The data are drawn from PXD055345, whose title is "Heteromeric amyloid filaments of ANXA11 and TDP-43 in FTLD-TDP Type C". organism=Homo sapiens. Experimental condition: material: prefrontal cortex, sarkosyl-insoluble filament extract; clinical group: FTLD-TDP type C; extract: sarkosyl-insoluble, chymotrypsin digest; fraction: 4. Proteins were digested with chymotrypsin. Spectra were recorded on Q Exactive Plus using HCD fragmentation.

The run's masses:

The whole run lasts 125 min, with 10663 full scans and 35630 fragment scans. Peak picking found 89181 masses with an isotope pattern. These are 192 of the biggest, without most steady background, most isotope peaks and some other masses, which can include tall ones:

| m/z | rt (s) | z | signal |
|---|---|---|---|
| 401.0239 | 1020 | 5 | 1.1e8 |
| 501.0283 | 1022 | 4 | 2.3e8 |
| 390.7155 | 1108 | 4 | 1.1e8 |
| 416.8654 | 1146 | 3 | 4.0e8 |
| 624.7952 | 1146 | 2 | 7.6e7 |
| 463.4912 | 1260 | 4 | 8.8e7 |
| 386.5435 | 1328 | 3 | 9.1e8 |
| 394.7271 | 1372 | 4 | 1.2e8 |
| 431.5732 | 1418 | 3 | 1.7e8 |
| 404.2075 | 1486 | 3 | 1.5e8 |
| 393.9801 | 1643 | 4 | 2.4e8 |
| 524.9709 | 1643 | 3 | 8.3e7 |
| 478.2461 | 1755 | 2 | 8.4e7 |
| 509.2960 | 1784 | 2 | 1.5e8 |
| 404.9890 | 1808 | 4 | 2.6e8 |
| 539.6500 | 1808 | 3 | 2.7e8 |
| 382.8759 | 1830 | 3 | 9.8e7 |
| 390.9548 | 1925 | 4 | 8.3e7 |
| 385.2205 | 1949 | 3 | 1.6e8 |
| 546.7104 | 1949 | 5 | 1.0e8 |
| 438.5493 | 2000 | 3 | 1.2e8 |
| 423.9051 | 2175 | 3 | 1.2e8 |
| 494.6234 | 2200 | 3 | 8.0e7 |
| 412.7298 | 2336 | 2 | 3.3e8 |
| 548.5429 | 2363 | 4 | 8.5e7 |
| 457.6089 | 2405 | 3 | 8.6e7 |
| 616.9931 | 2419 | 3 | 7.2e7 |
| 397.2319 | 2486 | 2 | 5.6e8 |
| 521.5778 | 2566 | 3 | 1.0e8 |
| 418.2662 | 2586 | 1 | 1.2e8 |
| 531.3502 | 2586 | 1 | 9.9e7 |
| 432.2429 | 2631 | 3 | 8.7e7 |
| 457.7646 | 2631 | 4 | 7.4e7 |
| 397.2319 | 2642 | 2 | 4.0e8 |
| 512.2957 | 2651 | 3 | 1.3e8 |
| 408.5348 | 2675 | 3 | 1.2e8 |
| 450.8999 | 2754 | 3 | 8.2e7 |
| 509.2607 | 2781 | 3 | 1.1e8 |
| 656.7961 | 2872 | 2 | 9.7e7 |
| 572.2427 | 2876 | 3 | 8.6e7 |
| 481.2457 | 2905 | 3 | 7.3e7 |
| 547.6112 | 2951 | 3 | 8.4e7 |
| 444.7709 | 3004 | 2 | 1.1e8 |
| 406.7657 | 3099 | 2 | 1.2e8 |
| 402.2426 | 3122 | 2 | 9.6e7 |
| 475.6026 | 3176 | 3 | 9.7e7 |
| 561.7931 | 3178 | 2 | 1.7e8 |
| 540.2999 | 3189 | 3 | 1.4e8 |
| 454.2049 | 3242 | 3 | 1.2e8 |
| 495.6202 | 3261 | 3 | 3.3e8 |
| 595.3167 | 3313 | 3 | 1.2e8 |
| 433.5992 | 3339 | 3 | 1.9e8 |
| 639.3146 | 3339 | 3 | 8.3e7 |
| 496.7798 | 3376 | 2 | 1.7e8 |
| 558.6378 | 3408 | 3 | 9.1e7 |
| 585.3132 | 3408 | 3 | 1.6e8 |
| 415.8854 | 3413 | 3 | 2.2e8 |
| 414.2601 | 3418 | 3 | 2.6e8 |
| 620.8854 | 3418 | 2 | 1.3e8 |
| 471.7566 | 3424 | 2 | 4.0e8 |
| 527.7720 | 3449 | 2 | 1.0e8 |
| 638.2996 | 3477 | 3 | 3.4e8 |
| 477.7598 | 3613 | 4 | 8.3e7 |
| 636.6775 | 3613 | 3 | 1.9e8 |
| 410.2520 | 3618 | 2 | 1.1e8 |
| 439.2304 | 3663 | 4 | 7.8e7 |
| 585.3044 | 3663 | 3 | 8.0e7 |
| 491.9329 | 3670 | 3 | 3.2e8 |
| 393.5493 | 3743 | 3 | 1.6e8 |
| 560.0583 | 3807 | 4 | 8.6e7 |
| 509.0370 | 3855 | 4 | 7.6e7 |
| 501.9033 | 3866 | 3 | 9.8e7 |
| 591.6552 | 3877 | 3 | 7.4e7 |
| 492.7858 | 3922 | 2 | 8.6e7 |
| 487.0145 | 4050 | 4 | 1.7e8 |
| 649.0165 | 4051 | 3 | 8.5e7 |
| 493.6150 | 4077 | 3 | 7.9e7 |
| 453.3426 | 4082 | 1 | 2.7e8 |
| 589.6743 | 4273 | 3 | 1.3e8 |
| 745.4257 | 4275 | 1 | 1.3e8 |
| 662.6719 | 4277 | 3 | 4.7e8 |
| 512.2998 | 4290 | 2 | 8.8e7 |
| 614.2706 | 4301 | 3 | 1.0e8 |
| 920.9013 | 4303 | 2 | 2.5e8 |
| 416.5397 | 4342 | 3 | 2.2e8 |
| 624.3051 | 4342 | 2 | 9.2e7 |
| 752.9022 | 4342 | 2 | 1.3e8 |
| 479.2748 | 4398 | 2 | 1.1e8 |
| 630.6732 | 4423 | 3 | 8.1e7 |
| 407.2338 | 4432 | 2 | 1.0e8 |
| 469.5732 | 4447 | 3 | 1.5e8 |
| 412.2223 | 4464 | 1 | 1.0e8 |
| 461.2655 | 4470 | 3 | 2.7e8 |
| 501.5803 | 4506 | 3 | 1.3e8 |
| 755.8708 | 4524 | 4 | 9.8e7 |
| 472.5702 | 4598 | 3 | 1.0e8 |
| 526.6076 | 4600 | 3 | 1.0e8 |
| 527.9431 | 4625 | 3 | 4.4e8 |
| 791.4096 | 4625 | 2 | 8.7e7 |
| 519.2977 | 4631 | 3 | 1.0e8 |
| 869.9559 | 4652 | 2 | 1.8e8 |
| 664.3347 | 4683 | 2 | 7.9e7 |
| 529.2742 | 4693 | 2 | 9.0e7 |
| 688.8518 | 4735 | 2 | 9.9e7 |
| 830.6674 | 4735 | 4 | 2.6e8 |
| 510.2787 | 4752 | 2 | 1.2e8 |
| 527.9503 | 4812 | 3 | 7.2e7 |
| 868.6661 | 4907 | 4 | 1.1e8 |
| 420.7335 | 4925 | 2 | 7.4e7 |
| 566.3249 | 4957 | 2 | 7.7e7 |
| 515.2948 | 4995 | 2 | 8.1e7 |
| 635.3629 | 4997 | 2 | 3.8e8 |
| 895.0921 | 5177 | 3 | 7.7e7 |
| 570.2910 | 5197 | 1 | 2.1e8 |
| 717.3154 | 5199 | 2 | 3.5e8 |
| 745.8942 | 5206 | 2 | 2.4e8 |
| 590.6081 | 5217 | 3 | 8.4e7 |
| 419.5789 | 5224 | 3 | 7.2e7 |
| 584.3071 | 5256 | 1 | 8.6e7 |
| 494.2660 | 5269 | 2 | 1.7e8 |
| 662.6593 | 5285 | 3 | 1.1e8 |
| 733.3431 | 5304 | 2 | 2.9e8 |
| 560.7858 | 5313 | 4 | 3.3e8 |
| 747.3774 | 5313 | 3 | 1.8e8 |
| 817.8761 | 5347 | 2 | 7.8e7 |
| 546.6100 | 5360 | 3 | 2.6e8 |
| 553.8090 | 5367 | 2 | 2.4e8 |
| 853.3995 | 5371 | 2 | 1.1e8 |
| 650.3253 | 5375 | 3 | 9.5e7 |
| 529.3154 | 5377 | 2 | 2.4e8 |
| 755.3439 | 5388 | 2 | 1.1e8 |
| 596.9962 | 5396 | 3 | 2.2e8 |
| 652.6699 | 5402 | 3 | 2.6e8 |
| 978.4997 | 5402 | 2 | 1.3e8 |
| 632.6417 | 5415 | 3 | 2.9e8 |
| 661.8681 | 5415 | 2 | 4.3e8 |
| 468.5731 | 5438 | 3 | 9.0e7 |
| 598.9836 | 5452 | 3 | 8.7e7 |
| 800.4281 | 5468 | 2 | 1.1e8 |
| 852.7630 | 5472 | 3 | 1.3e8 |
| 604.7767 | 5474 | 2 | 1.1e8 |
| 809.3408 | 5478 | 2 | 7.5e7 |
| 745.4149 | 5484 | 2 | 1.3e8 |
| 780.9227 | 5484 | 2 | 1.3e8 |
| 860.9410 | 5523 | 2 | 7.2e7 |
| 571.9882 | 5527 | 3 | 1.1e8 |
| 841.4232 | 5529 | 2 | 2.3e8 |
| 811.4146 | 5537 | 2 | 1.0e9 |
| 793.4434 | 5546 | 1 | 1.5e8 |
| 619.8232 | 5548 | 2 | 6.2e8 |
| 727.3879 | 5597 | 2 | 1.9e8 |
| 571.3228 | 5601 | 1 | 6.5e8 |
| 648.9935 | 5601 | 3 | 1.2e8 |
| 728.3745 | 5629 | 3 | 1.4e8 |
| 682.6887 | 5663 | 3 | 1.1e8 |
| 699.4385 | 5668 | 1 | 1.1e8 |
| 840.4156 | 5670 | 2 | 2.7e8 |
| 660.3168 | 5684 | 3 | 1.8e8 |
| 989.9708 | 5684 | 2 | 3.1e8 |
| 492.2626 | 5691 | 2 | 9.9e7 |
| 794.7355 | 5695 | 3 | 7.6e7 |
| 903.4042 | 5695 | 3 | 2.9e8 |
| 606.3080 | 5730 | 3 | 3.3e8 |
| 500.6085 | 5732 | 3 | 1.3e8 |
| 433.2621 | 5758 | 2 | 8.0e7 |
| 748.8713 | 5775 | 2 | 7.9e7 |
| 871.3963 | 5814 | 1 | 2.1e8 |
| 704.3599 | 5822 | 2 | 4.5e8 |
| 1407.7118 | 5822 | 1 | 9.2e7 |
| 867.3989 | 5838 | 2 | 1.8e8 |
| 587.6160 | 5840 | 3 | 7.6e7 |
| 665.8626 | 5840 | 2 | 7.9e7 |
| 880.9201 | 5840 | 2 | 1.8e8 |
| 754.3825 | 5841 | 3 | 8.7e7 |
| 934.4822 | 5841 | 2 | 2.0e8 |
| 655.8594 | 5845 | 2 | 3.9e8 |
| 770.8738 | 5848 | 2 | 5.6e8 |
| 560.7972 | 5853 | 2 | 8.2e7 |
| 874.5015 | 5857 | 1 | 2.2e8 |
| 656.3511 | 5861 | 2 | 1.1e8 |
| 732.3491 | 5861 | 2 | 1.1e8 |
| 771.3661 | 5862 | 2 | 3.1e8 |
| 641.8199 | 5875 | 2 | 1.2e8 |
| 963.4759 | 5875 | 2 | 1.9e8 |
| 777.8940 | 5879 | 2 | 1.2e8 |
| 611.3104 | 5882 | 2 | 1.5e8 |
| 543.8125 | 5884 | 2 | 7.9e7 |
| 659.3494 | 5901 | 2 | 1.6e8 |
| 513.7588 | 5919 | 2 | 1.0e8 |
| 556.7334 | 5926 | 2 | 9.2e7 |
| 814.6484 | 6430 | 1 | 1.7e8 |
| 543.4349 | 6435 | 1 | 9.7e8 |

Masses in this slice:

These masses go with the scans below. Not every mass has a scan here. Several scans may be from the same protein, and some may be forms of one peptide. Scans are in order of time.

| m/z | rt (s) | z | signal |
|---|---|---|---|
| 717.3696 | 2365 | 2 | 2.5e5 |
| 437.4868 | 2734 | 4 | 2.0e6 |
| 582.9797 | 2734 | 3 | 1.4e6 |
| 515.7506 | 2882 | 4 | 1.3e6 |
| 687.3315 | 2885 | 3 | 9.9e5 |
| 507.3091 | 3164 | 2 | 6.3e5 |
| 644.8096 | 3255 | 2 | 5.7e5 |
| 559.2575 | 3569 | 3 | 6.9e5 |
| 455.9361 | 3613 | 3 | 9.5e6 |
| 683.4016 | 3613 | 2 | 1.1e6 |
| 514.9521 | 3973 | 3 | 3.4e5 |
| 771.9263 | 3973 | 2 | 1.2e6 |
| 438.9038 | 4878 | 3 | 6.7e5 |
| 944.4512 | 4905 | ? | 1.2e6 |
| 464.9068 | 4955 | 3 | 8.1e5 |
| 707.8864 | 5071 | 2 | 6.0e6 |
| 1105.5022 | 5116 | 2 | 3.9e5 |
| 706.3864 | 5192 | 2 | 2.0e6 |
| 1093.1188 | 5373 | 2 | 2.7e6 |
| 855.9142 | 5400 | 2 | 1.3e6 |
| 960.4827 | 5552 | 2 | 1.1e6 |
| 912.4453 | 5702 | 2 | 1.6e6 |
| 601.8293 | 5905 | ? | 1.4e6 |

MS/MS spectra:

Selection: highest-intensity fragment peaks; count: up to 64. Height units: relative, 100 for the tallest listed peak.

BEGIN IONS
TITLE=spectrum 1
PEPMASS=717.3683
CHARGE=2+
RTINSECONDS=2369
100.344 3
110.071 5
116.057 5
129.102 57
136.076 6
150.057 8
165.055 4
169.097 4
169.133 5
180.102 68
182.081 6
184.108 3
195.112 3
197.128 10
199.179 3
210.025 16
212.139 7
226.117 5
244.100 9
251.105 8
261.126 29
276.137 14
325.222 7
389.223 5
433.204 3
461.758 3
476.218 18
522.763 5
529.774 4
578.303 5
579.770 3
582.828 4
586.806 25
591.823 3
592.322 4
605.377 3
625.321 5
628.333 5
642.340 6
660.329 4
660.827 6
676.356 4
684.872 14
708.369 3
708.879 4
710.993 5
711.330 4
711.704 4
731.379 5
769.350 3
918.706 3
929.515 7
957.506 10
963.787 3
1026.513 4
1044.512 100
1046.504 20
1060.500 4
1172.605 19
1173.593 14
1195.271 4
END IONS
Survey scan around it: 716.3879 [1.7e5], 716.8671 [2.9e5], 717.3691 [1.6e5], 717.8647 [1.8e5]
Suggested sequence: unknown

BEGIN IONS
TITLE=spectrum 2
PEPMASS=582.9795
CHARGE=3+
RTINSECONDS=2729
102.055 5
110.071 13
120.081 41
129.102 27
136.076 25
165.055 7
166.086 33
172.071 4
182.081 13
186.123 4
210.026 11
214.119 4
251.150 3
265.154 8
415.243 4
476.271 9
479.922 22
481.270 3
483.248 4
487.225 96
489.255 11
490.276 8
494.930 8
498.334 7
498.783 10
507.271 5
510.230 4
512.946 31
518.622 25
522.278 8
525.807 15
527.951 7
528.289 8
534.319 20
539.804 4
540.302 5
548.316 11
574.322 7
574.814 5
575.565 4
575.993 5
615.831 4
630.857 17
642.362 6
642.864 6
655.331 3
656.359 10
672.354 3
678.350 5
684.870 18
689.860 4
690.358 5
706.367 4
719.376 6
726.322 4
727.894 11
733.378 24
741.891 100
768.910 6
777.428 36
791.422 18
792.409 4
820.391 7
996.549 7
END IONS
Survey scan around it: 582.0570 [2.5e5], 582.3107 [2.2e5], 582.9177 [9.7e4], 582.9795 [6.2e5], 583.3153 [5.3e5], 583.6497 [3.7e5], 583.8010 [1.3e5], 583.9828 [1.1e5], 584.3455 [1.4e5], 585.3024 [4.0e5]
Suggested sequence: SQRDPSLRKSGVGNVF
Conf.: fairly high
Protein: Polyadenylate-binding protein 1-like 2 (PABPC1L2A, Q5JQF8) (or a close relative)
Annotation: [(741.891, "b(14)++"), (487.225, "b(4)"), (120.081, "imm. F"), (166.086, "y(1)"), (733.378, "b(14)-NH3++"), (684.870, "b(13)++"), (791.422, "b(15)++"), (630.857, "y(12)++"), (656.359, "b(12)++"), (265.154, "y(2)"), (172.071, "int GN"), (186.123, "int NV-CO"), (214.119, "int NV")]

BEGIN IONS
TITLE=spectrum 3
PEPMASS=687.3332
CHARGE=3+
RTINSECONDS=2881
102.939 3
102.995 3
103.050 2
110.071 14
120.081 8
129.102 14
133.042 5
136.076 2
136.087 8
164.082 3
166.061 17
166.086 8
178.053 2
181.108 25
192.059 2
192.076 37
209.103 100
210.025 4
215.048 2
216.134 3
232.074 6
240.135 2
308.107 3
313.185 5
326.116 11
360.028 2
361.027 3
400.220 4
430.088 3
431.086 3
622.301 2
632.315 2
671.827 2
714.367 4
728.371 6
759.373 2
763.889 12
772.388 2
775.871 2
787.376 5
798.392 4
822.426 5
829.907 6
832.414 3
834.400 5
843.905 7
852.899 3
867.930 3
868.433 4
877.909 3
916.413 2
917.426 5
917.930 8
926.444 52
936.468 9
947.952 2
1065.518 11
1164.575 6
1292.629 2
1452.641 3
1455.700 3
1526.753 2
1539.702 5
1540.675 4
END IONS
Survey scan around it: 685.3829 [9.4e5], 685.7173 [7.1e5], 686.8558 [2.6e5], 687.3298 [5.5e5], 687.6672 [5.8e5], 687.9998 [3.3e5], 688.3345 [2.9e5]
Suggested sequence: AHPSKSC[Carbamidomethyl]QVENGRVIAC[Carbamidomethyl]F
Conf.: high
Protein: Muscleblind-like protein 1 (MBNL1, Q9NR56)
Annotation: [(209.103, "b(2)"), (926.444, "y(16)++"), (181.108, "a(2)"), (110.071, "imm. H"), (326.116, "y(2)"), (1065.518, "y(9)"), (936.468, "y(8)"), (166.086, "y(1)"), (120.081, "imm. F"), (917.930, "y(16)-NH3++"), (1164.575, "y(10)"), (232.074, "int AC[Carbamidomethyl]"), (313.185, "int PSK"), (834.400, "y(14)++"), (1539.702, "y(13)"), (133.042, "imm. C(cam)"), (822.426, "y(7)"), (917.426, "y(16)-H2O++"), (868.433, "b(16)++ M+1"), (400.220, "int PSKS"), (308.107, "y(2)-H2O"), (832.414, "b(15)++"), (216.134, "int SK"), (877.909, "y(15)++"), (867.930, "b(16)++"), (775.871, "b(14)++"), (947.952, "b(17)++"), (1292.629, "y(11)")]

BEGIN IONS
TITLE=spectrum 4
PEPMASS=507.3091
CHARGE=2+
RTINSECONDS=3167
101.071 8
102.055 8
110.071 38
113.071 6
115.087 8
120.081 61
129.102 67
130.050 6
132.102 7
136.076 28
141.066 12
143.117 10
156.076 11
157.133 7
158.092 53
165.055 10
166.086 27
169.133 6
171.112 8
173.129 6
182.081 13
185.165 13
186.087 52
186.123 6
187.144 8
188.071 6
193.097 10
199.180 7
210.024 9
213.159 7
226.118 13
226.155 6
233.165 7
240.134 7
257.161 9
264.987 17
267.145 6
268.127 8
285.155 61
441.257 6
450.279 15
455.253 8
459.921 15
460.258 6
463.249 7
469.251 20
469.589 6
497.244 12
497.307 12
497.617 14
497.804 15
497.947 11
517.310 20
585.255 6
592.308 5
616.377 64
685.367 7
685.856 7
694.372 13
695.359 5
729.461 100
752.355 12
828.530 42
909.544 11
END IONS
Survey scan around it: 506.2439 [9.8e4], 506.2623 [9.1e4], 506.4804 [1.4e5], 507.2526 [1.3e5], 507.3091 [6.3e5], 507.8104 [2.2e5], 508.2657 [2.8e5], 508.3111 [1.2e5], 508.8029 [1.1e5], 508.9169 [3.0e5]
Suggested sequence: NAVIVQRLT
Conf.: high
Protein: NSFL1 cofactor p47 (NSFL1C, Q9UNZ2)
Annotation: [(729.461, "y(6)"), (616.377, "y(5)"), (285.155, "b(3)"), (158.092, "a(2)"), (186.087, "b(2)"), (828.530, "y(7)"), (517.310, "y(4)"), (185.165, "int VI-CO"), (497.307, "b(5)"), (143.117, "int AV-CO"), (257.161, "a(3)"), (101.071, "imm. Q"), (102.055, "y(1)-H2O"), (171.112, "int AV"), (268.127, "b(3)-NH3"), (213.159, "int VI"), (267.145, "b(3)-H2O")]

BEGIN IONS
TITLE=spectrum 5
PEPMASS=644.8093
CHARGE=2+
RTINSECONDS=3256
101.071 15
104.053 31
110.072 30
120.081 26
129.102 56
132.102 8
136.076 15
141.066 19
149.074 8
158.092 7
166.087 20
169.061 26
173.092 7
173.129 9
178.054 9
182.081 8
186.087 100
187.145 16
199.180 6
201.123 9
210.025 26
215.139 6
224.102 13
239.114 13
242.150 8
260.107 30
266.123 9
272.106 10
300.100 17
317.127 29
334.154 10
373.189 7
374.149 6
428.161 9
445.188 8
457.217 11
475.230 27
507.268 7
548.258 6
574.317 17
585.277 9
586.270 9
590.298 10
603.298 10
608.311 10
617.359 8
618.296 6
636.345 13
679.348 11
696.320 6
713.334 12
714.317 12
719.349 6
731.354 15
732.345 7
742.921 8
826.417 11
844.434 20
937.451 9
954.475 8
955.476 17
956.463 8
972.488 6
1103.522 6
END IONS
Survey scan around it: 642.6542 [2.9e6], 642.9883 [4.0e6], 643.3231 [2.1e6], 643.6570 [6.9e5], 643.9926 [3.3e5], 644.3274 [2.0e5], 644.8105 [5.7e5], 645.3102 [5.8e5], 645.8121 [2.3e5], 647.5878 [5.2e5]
Suggested sequence: ANMQLQQHTAF
Conf.: high
Protein: Muscleblind-like protein 1 (MBNL1, Q9NR56)
Annotation: [(186.087, "b(2)"), (104.053, "imm. M"), (110.072, "imm. H"), (260.107, "int MQ"), (317.127, "b(3)"), (475.230, "y(4)"), (120.081, "imm. F"), (169.061, "b(2)-NH3"), (844.434, "y(7)"), (166.087, "y(1)"), (300.100, "b(3)-NH3"), (955.476, "y(8)-NH3"), (101.071, "imm. Q"), (731.354, "y(6)"), (239.114, "int HT"), (714.317, "y(6)-NH3"), (713.334, "y(6)-H2O"), (457.217, "y(4)-H2O"), (826.417, "y(7)-H2O"), (603.298, "y(5)"), (428.161, "b(4)-NH3"), (585.277, "y(5)-H2O"), (266.123, "int QH"), (586.270, "y(5)-NH3"), (954.475, "y(8)-H2O"), (445.188, "b(4)"), (242.150, "int QL"), (173.092, "int TA"), (373.189, "int MQL"), (158.092, "a(2)"), (507.268, "int LQQH"), (1103.522, "y(9)"), (972.488, "y(8)"), (374.149, "int NMQ")]

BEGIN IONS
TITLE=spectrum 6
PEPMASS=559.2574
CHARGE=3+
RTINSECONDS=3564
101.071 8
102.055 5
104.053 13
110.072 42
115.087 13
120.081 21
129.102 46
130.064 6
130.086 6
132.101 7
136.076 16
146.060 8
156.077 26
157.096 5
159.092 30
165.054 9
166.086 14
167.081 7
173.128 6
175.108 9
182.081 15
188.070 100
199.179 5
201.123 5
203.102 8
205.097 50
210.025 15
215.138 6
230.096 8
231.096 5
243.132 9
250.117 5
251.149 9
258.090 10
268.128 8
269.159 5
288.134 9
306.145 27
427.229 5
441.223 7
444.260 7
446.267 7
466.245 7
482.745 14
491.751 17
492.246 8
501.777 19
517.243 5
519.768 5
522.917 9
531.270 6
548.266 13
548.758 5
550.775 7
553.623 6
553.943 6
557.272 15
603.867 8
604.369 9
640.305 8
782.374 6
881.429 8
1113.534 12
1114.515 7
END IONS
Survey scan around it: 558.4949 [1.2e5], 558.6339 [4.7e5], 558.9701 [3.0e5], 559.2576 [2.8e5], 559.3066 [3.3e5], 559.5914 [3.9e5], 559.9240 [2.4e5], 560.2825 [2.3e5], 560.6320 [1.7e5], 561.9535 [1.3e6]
Suggested sequence: TTNKEHAVTMPC[Carbamidomethyl]TW
Conf.: high
Protein: Guanine nucleotide-binding protein subunit beta-5 (GNB5, O14775)
Annotation: [(205.097, "y(1)"), (110.072, "imm. H"), (159.092, "imm. W"), (306.145, "y(2)"), (491.751, "b(9)++"), (557.272, "b(10)++"), (482.745, "b(9)-H2O++"), (548.266, "b(10)-H2O++"), (104.053, "imm. M"), (1113.534, "b(10)"), (175.108, "a(2)"), (288.134, "y(2)-H2O"), (203.102, "b(2)"), (441.223, "b(8)++"), (782.374, "b(7)"), (548.758, "b(10)-NH3++"), (102.055, "imm. E"), (427.229, "b(4)-H2O")]

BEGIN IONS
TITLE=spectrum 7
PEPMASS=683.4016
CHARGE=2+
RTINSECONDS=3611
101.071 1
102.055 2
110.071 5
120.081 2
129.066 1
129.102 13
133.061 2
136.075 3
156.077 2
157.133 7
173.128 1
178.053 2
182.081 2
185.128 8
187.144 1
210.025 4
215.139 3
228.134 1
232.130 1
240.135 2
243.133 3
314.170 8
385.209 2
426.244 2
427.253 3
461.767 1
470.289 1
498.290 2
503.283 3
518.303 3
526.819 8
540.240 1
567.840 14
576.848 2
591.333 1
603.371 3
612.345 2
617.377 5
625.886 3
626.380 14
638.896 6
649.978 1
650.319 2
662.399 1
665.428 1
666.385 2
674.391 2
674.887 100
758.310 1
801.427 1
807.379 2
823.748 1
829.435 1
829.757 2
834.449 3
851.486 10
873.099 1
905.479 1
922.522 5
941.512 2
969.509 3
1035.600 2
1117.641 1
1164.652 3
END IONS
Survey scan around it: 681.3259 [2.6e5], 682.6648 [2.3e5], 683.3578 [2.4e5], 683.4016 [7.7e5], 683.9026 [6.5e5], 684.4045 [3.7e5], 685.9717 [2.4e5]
Suggested sequence: AIELAPRNIRVN
Conf.: high
Protein: Dehydrogenase/reductase SDR family member 4 (DHRS4, Q9BTZ2) (or a close relative)
Annotation: [(674.887, "prec-NH3++"), (567.840, "b(10)++"), (851.486, "y(7)-NH3"), (526.819, "y(9)++"), (314.170, "b(3)"), (185.128, "b(2)"), (157.133, "a(2)"), (922.522, "y(8)-NH3"), (617.377, "b(11)++"), (518.303, "y(9)-NH3++"), (1164.652, "y(10)-NH3"), (215.139, "int IE-CO"), (243.133, "int IE"), (427.253, "b(4)"), (1035.600, "y(9)-NH3"), (426.244, "y(7)-NH3++"), (133.061, "y(1)"), (102.055, "imm. E"), (674.391, "prec-H2O++"), (498.290, "b(5)"), (1117.641, "b(10)-NH3"), (461.767, "y(8)-NH3++"), (591.333, "y(10)++"), (228.134, "int NI"), (232.130, "y(2)")]

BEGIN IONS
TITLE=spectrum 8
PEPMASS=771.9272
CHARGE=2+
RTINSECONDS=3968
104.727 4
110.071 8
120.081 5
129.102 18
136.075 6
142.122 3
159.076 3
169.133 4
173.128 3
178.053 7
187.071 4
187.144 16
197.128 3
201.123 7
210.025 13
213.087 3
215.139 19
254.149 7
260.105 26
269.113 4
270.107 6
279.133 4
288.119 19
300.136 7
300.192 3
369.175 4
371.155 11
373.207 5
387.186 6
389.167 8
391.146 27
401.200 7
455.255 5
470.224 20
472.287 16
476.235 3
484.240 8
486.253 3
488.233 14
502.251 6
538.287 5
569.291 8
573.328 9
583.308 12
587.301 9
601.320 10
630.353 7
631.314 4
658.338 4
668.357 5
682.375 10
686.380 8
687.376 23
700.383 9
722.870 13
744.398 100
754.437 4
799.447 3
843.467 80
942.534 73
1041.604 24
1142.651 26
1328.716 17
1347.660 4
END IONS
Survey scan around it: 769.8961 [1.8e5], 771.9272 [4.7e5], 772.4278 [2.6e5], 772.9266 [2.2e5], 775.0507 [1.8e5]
Suggested sequence: ITGETVVVGGGTPSRL
Conf.: high
Protein: Dehydrogenase/reductase SDR family member 4 (DHRS4, Q9BTZ2)
Annotation: [(744.398, "y(8)"), (843.467, "y(9)"), (942.534, "y(10)"), (1142.651, "y(12)"), (1041.604, "y(11)"), (687.376, "y(7)"), (215.139, "b(2)"), (288.119, "int TGE"), (1328.716, "y(14)"), (472.287, "y(4)"), (187.144, "a(2)"), (583.308, "b(6)-H2O"), (601.320, "b(6)"), (682.375, "b(7)-H2O"), (573.328, "y(5)"), (700.383, "b(7)"), (484.240, "b(5)-H2O"), (389.167, "int TGET"), (254.149, "b(3)-H2O"), (401.200, "b(4)"), (201.123, "int TV"), (630.353, "y(6)"), (502.251, "b(5)"), (387.186, "int GETV"), (270.107, "int TGE-H2O"), (373.207, "a(4)"), (455.255, "y(4)-NH3"), (187.071, "int GE"), (159.076, "int TG"), (300.192, "int TVV"), (799.447, "b(8)"), (197.128, "b(2)-H2O"), (173.128, "int TV-CO")]

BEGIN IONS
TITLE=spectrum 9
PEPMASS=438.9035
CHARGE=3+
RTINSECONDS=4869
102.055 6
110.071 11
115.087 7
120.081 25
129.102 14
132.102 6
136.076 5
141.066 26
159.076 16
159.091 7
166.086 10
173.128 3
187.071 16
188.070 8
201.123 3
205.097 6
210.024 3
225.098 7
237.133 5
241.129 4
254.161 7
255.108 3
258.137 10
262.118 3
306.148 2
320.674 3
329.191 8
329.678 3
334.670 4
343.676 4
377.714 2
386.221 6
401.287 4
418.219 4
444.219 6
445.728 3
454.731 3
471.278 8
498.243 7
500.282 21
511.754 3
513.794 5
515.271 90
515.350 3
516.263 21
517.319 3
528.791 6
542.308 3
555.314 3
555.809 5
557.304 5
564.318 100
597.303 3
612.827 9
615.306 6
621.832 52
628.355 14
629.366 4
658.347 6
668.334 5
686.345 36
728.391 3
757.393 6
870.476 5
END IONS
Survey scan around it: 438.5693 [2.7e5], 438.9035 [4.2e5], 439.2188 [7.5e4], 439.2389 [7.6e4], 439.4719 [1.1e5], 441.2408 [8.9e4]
Suggested sequence: ADTRLELPRGW at M+1
Conf.: high
Protein: E3 ubiquitin-protein ligase HECW1 (HECW1, Q76N89)
Annotation: [(564.318, "y(9)++"), (515.271, "y(4)"), (621.832, "y(10)++"), (686.345, "b(6)"), (500.282, "int TRLE"), (159.076, "a(2)"), (187.071, "b(2)"), (628.355, "y(5)"), (258.137, "y(4)++"), (612.827, "y(10)-H2O++"), (254.161, "int PR"), (159.091, "imm. W"), (498.243, "y(4)-NH3"), (757.393, "y(6)"), (205.097, "y(1)"), (658.347, "a(6)"), (444.219, "b(4)"), (102.055, "imm. E"), (668.334, "b(6)-H2O"), (513.794, "y(8)++"), (555.809, "y(9)-NH3++"), (557.304, "b(5)"), (870.476, "y(7)"), (343.676, "b(6)++"), (418.219, "y(3)"), (334.670, "b(6)-H2O++"), (262.118, "y(2)")]

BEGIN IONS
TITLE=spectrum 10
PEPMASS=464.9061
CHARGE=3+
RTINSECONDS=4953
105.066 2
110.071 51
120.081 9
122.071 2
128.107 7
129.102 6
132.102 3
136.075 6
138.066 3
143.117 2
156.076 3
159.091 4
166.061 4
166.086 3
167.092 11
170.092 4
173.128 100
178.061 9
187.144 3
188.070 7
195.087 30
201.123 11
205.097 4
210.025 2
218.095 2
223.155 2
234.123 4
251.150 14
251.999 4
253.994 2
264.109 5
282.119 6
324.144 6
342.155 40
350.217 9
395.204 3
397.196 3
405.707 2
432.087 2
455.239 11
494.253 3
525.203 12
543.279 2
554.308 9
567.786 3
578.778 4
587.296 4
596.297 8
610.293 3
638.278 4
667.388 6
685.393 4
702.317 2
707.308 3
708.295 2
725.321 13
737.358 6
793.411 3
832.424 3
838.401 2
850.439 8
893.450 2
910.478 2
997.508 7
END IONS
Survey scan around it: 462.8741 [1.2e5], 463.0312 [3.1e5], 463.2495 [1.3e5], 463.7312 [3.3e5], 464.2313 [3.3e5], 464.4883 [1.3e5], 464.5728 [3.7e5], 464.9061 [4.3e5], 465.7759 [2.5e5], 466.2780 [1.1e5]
Suggested sequence: SIGHSQDLVIHW at M+1
Conf.: high
Protein: E3 ubiquitin-protein ligase HECW1 (HECW1, Q76N89)
Annotation: [(173.128, "a(2)"), (110.071, "imm. H"), (342.155, "y(2)"), (195.087, "int GH"), (251.150, "int IH"), (725.321, "b(7)"), (455.239, "y(3)"), (201.123, "b(2)"), (167.092, "int GH-CO"), (554.308, "y(4)"), (350.217, "int VIH"), (596.297, "y(10)++"), (997.508, "y(8)"), (324.144, "y(2)-H2O"), (667.388, "y(5)"), (282.119, "int GHS"), (264.109, "int GHS-H2O"), (205.097, "y(1)"), (159.091, "imm. W"), (587.296, "y(10)-H2O++"), (395.204, "b(4)"), (610.293, "b(6)"), (707.308, "b(7)-H2O"), (567.786, "y(9)++"), (838.401, "b(8)"), (223.155, "int IH-CO"), (910.478, "y(7)"), (708.295, "b(7)-NH3"), (893.450, "y(7)-NH3")]

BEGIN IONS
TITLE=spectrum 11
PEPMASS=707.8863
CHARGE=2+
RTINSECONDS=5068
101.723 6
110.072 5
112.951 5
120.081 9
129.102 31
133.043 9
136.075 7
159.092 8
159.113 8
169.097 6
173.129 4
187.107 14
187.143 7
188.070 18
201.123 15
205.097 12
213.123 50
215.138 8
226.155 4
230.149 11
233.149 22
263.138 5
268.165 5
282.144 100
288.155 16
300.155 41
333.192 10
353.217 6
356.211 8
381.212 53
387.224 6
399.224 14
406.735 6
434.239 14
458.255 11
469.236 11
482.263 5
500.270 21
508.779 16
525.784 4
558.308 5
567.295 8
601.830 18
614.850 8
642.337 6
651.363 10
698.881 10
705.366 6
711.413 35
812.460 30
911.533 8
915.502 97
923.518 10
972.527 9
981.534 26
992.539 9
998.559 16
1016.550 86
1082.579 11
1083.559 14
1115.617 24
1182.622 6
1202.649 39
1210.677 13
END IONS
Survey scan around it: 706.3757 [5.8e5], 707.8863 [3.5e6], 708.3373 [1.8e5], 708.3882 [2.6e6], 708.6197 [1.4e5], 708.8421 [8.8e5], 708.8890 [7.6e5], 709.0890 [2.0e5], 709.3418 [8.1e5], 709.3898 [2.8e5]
Suggested sequence: [Acetyl]-AVSVTPIRDTKW
Conf.: high
Protein: Muscleblind-like protein 1 (MBNL1, Q9NR56)
Annotation: [(282.144, "b(3)-H2O"), (915.502, "y(7)"), (1016.550, "y(8)"), (381.212, "b(4)-H2O"), (213.123, "b(2)"), (300.155, "b(3)"), (1202.649, "y(10)"), (711.413, "int PIRDTK"), (981.534, "b(9)"), (1115.617, "y(9)"), (500.270, "b(5)"), (601.830, "y(10)++"), (508.779, "y(8)++"), (288.155, "int SVT"), (201.123, "int VT"), (187.107, "int VS"), (399.224, "b(4)"), (434.239, "y(3)"), (1210.677, "b(11)"), (205.097, "y(1)"), (230.149, "int TK"), (458.255, "y(7)++"), (1082.579, "b(10)"), (698.881, "prec-H2O++"), (651.363, "y(11)++"), (333.192, "y(2)"), (159.113, "int VS-CO"), (159.092, "imm. W"), (169.097, "int VS-H2O"), (387.224, "int VSVT"), (705.366, "y(5)"), (482.263, "b(5)-H2O"), (558.308, "y(9)++"), (173.129, "int VT-CO")]

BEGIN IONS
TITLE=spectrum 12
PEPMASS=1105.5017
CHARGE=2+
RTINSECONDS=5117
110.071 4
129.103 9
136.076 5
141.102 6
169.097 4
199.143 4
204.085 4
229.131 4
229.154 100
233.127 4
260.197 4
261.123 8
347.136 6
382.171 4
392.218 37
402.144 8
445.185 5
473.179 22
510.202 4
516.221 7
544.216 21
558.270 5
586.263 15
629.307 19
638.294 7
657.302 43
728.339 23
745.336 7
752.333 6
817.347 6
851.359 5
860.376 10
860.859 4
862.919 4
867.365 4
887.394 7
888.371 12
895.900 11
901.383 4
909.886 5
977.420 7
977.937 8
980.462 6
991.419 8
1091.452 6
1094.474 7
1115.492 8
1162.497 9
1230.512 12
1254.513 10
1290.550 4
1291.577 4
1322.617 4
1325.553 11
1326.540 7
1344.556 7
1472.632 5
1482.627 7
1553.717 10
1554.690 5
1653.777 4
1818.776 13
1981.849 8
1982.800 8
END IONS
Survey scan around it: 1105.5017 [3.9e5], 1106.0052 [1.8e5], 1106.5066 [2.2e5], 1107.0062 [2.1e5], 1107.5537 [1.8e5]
Suggested sequence: APSGC[Carbamidomethyl]AIAC[Carbamidomethyl]GGLDNKC[Carbamidomethyl]SVYPL
Conf.: fairly high
Other possibilities: PASGC[Carbamidomethyl]AIAC[Carbamidomethyl]GGLDNKC[Carbamidomethyl]SVYPL - very low
These differ by one swap of neighbours.
Protein: Guanine nucleotide-binding protein subunit beta-5 (GNB5, O14775)
Annotation under the best match: [(229.154, "y(2)"), (657.302, "b(7)"), (392.218, "y(3)"), (728.339, "b(8)"), (473.179, "b(5)"), (544.216, "b(6)"), (629.307, "a(7)"), (586.263, "int PSGC[Carbamidomethyl]AI"), (1818.776, "b(18)"), (888.371, "b(9)"), (1230.512, "b(13)"), (1553.717, "y(14)"), (860.376, "b(17)++"), (261.123, "int YP"), (1981.849, "b(19)"), (1115.492, "b(12)"), (977.937, "y(18)++"), (402.144, "int PSGC[Carbamidomethyl]"), (991.419, "b(19)++"), (1344.556, "b(14)"), (1326.540, "b(14)-H2O"), (516.221, "a(6)"), (347.136, "int C[Carbamidomethyl]SV"), (141.102, "a(2)"), (136.076, "imm. Y"), (445.185, "a(5)"), (851.359, "b(17)-H2O++"), (909.886, "b(18)++"), (510.202, "int C[Carbamidomethyl]SVY"), (1322.617, "y(12)"), (169.097, "b(2)"), (233.127, "int YP-CO"), (901.383, "b(18)-NH3++")]

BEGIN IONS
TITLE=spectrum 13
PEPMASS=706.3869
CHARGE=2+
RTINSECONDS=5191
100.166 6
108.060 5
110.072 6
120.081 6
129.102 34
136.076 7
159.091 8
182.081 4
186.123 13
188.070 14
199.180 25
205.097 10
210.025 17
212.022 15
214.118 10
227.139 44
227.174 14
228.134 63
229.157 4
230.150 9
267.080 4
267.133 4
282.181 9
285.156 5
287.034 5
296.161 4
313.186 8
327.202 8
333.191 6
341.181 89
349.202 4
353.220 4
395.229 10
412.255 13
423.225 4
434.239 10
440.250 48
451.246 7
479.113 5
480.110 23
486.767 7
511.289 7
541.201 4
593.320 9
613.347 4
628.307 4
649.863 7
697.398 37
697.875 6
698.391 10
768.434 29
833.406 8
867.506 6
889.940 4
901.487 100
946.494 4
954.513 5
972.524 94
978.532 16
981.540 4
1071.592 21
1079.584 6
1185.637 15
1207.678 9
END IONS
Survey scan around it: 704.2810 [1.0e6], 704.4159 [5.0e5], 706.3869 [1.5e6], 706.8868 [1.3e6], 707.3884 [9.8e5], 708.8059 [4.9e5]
Suggested sequence: [Acetyl]-ALNVAPVRDTKW
Conf.: high
Protein: Muscleblind-like protein 2 (MBNL2, Q5VZF2)
Annotation: [(901.487, "y(7)"), (972.524, "y(8)"), (341.181, "b(3)"), (228.134, "int LN"), (440.250, "b(4)"), (227.139, "b(2)"), (697.398, "int PVRDTK"), (1071.592, "y(9)"), (978.532, "b(9)"), (1185.637, "y(10)"), (186.123, "int NV-CO"), (412.255, "a(4)"), (205.097, "y(1)"), (214.118, "int NV"), (434.239, "y(3)"), (1207.678, "b(11)"), (230.150, "int TK"), (593.320, "y(10)++"), (159.091, "imm. W"), (327.202, "int LNV"), (313.186, "a(3)"), (511.289, "b(5)"), (649.863, "y(11)++"), (486.767, "y(8)++"), (451.246, "y(7)++"), (333.191, "y(2)"), (1079.584, "b(10)"), (697.875, "prec-NH3++"), (954.513, "y(8)-H2O"), (285.156, "int NVA"), (423.225, "b(4)-NH3")]

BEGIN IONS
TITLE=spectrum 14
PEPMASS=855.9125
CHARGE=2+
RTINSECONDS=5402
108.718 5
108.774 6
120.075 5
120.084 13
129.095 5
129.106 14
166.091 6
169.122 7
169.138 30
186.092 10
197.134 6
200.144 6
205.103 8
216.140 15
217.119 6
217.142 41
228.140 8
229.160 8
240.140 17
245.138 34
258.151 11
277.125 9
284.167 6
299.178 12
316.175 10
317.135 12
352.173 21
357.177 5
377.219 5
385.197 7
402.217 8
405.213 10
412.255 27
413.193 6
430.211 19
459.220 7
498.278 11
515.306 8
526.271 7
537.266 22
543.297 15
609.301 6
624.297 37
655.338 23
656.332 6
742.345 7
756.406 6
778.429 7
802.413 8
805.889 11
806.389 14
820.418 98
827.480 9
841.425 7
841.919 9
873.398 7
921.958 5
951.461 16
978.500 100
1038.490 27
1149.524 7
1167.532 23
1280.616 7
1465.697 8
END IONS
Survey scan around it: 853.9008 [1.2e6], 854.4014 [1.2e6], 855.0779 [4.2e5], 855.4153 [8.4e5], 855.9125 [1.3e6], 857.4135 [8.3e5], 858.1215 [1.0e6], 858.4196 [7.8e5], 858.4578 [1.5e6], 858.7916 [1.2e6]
Suggested sequence: LMANLESMPVSKGGEF at M+1
Conf.: high
Protein: Calcium-dependent secretion activator 1 (CADPS, Q9ULU8)
Annotation: [(820.418, "y(8)"), (624.297, "y(6)"), (1038.490, "y(10)"), (412.255, "int PVSK"), (1167.532, "y(11)"), (537.266, "y(5)"), (430.211, "b(4)"), (951.461, "y(9)"), (543.297, "b(5)"), (402.217, "a(4)"), (1465.697, "y(14)"), (802.413, "y(8)-H2O"), (526.271, "b(5)-NH3"), (1280.616, "y(12)"), (742.345, "b(7)-NH3"), (1149.524, "y(11)-H2O"), (357.177, "int NLE")]

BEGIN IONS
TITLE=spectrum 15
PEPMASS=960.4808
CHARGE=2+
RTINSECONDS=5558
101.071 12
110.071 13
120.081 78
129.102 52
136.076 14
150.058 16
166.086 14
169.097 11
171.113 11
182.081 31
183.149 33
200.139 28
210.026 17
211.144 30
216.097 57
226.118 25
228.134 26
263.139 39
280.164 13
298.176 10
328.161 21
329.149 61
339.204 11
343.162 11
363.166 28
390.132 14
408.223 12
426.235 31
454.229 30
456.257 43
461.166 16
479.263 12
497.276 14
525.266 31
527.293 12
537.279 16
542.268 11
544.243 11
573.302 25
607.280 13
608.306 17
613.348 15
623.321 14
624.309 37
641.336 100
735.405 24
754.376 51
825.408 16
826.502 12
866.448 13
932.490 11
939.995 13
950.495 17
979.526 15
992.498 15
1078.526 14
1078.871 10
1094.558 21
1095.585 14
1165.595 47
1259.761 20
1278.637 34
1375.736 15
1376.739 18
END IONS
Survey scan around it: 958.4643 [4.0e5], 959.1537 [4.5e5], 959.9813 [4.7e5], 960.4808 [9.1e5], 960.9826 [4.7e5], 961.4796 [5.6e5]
Suggested sequence: NAKGGNVPQLDAPISQFY at M+1
Conf.: fairly high
Protein: Calcium-dependent secretion activator 1 (CADPS, Q9ULU8)
Annotation: [(641.336, "b(7)"), (120.081, "imm. F"), (329.149, "y(2)"), (754.376, "y(6)"), (1165.595, "b(12)"), (624.309, "b(7)-NH3"), (1278.637, "y(11)"), (426.235, "int PISQ"), (182.081, "y(1)"), (525.266, "int PQLDA"), (454.229, "int PQLD"), (363.166, "int SQF"), (573.302, "int PISQF"), (1094.558, "b(11)"), (328.161, "int GGNV"), (1376.739, "b(14) M+1"), (825.408, "y(7)"), (1375.736, "b(14)"), (979.526, "b(10)"), (623.321, "b(7)-H2O"), (136.076, "imm. Y"), (866.448, "b(9)"), (280.164, "int PIS-H2O"), (101.071, "imm. Q"), (339.204, "int PQL"), (544.243, "y(4)"), (542.268, "b(6)"), (298.176, "int PIS")]

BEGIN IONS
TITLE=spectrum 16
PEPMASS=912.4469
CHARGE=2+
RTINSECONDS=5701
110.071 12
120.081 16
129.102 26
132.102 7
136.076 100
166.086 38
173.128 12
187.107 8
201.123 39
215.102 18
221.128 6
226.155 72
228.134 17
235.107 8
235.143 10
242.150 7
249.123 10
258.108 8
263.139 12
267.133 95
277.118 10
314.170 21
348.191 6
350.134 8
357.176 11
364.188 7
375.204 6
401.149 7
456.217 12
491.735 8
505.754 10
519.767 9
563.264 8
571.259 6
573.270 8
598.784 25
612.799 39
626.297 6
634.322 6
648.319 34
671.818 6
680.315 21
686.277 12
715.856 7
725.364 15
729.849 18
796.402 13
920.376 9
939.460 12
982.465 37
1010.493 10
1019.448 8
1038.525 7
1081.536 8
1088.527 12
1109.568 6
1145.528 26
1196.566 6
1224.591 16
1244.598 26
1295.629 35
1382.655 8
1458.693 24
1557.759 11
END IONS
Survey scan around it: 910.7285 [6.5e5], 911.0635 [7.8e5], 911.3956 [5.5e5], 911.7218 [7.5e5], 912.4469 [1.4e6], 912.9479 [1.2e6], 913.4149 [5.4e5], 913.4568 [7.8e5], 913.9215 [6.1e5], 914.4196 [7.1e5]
Suggested sequence: VDVPKPGMDVADAYVTF
Conf.: high
Protein: Calcium-dependent secretion activator 1 (CADPS, Q9ULU8)
Annotation: [(136.076, "imm. Y"), (267.133, "y(2)"), (226.155, "int PK"), (201.123, "int VT"), (612.799, "b(12)++"), (166.086, "y(1)"), (1295.629, "b(13)"), (648.319, "b(13)++"), (1458.693, "b(14)"), (314.170, "b(3)"), (729.849, "b(14)++"), (215.102, "b(2)"), (120.081, "imm. F"), (1224.591, "b(12)"), (263.139, "int YV"), (173.128, "int VT-CO"), (939.460, "b(9)"), (1557.759, "b(15)"), (357.176, "int VADA"), (249.123, "y(2)-H2O"), (235.143, "int YV-CO"), (519.767, "b(10)++"), (187.107, "a(2)"), (235.107, "int AY"), (350.134, "int DAY"), (258.108, "int ADA"), (401.149, "int PGMD"), (364.188, "int YVT"), (1038.525, "b(10)"), (626.297, "int PKPGMD"), (348.191, "y(3)-H2O"), (1109.568, "b(11)")]

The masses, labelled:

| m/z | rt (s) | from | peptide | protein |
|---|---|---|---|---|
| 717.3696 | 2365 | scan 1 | no label | - |
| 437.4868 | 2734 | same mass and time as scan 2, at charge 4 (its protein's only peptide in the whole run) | SQRDPSLRKSGVGNVF | PABPC1L2A (or a close relative) (rests on one peptide) |
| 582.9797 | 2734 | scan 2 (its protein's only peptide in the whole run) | SQRDPSLRKSGVGNVF | PABPC1L2A (or a close relative) (rests on one peptide) |
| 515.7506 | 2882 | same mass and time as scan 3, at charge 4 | AHPSKSC[Carbamidomethyl]QVENGRVIAC[Carbamidomethyl]F | MBNL1 |
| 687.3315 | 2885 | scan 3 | AHPSKSC[Carbamidomethyl]QVENGRVIAC[Carbamidomethyl]F | MBNL1 |
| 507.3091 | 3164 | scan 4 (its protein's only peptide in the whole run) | NAVIVQRLT | NSFL1C (rests on one peptide) |
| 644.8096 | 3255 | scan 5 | ANMQLQQHTAF | MBNL1 |
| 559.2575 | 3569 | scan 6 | TTNKEHAVTMPC[Carbamidomethyl]TW | GNB5 |
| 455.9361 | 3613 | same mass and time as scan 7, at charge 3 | AIELAPRNIRVN | DHRS4 (or a close relative) |
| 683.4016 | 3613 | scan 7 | AIELAPRNIRVN | DHRS4 (or a close relative) |
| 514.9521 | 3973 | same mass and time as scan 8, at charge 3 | ITGETVVVGGGTPSRL | DHRS4 |
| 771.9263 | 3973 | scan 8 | ITGETVVVGGGTPSRL | DHRS4 |
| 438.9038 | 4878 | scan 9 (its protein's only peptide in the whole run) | ADTRLELPRGW at M+1 | HECW1 (rests on one peptide) |
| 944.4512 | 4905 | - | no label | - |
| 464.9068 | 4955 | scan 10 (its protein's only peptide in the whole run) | SIGHSQDLVIHW at M+1 | HECW1 (rests on one peptide) |
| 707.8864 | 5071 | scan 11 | [Acetyl]-AVSVTPIRDTKW | MBNL1 |
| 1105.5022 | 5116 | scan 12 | APSGC[Carbamidomethyl]AIAC[Carbamidomethyl]GGLDNKC[Carbamidomethyl]SVYPL | GNB5 |
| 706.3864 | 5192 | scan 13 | [Acetyl]-ALNVAPVRDTKW | MBNL2 |
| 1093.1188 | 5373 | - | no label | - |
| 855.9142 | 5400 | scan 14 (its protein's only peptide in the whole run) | LMANLESMPVSKGGEF at M+1 | CADPS (rests on one peptide) |
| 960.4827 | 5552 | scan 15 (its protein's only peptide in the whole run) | NAKGGNVPQLDAPISQFY at M+1 | CADPS (rests on one peptide) |
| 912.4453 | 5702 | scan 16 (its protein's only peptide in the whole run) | VDVPKPGMDVADAYVTF | CADPS (rests on one peptide) |
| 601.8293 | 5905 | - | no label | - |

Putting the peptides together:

- Scans 3, 5 and 11: 3 peptides of Muscleblind-like protein 1 (MBNL1, Q9NR56). These scans cover residues 2-13, 37-54 and 325-335 of its 388 residues.
- Scans 6 and 12: 2 peptides of Guanine nucleotide-binding protein subunit beta-5 (GNB5, O14775). These scans cover residues 136-149 and 156-176 of its 395 residues.
- Scans 7 and 8: 2 peptides of Dehydrogenase/reductase SDR family member 4 (DHRS4, Q9BTZ2). These scans cover residues 197-208 and 263-278 of its 278 residues. 1 of the peptides could also come from a close relative.
- Scans 9 and 10: 2 peptides of E3 ubiquitin-protein ligase HECW1 (HECW1, Q76N89). These scans cover residues 89-100 and 1014-1024 of its 1606 residues.
- Scans 14, 15 and 16: 3 peptides of Calcium-dependent secretion activator 1 (CADPS, Q9ULU8). These scans cover residues 350-365, 639-656 and 1220-1236 of its 1353 residues.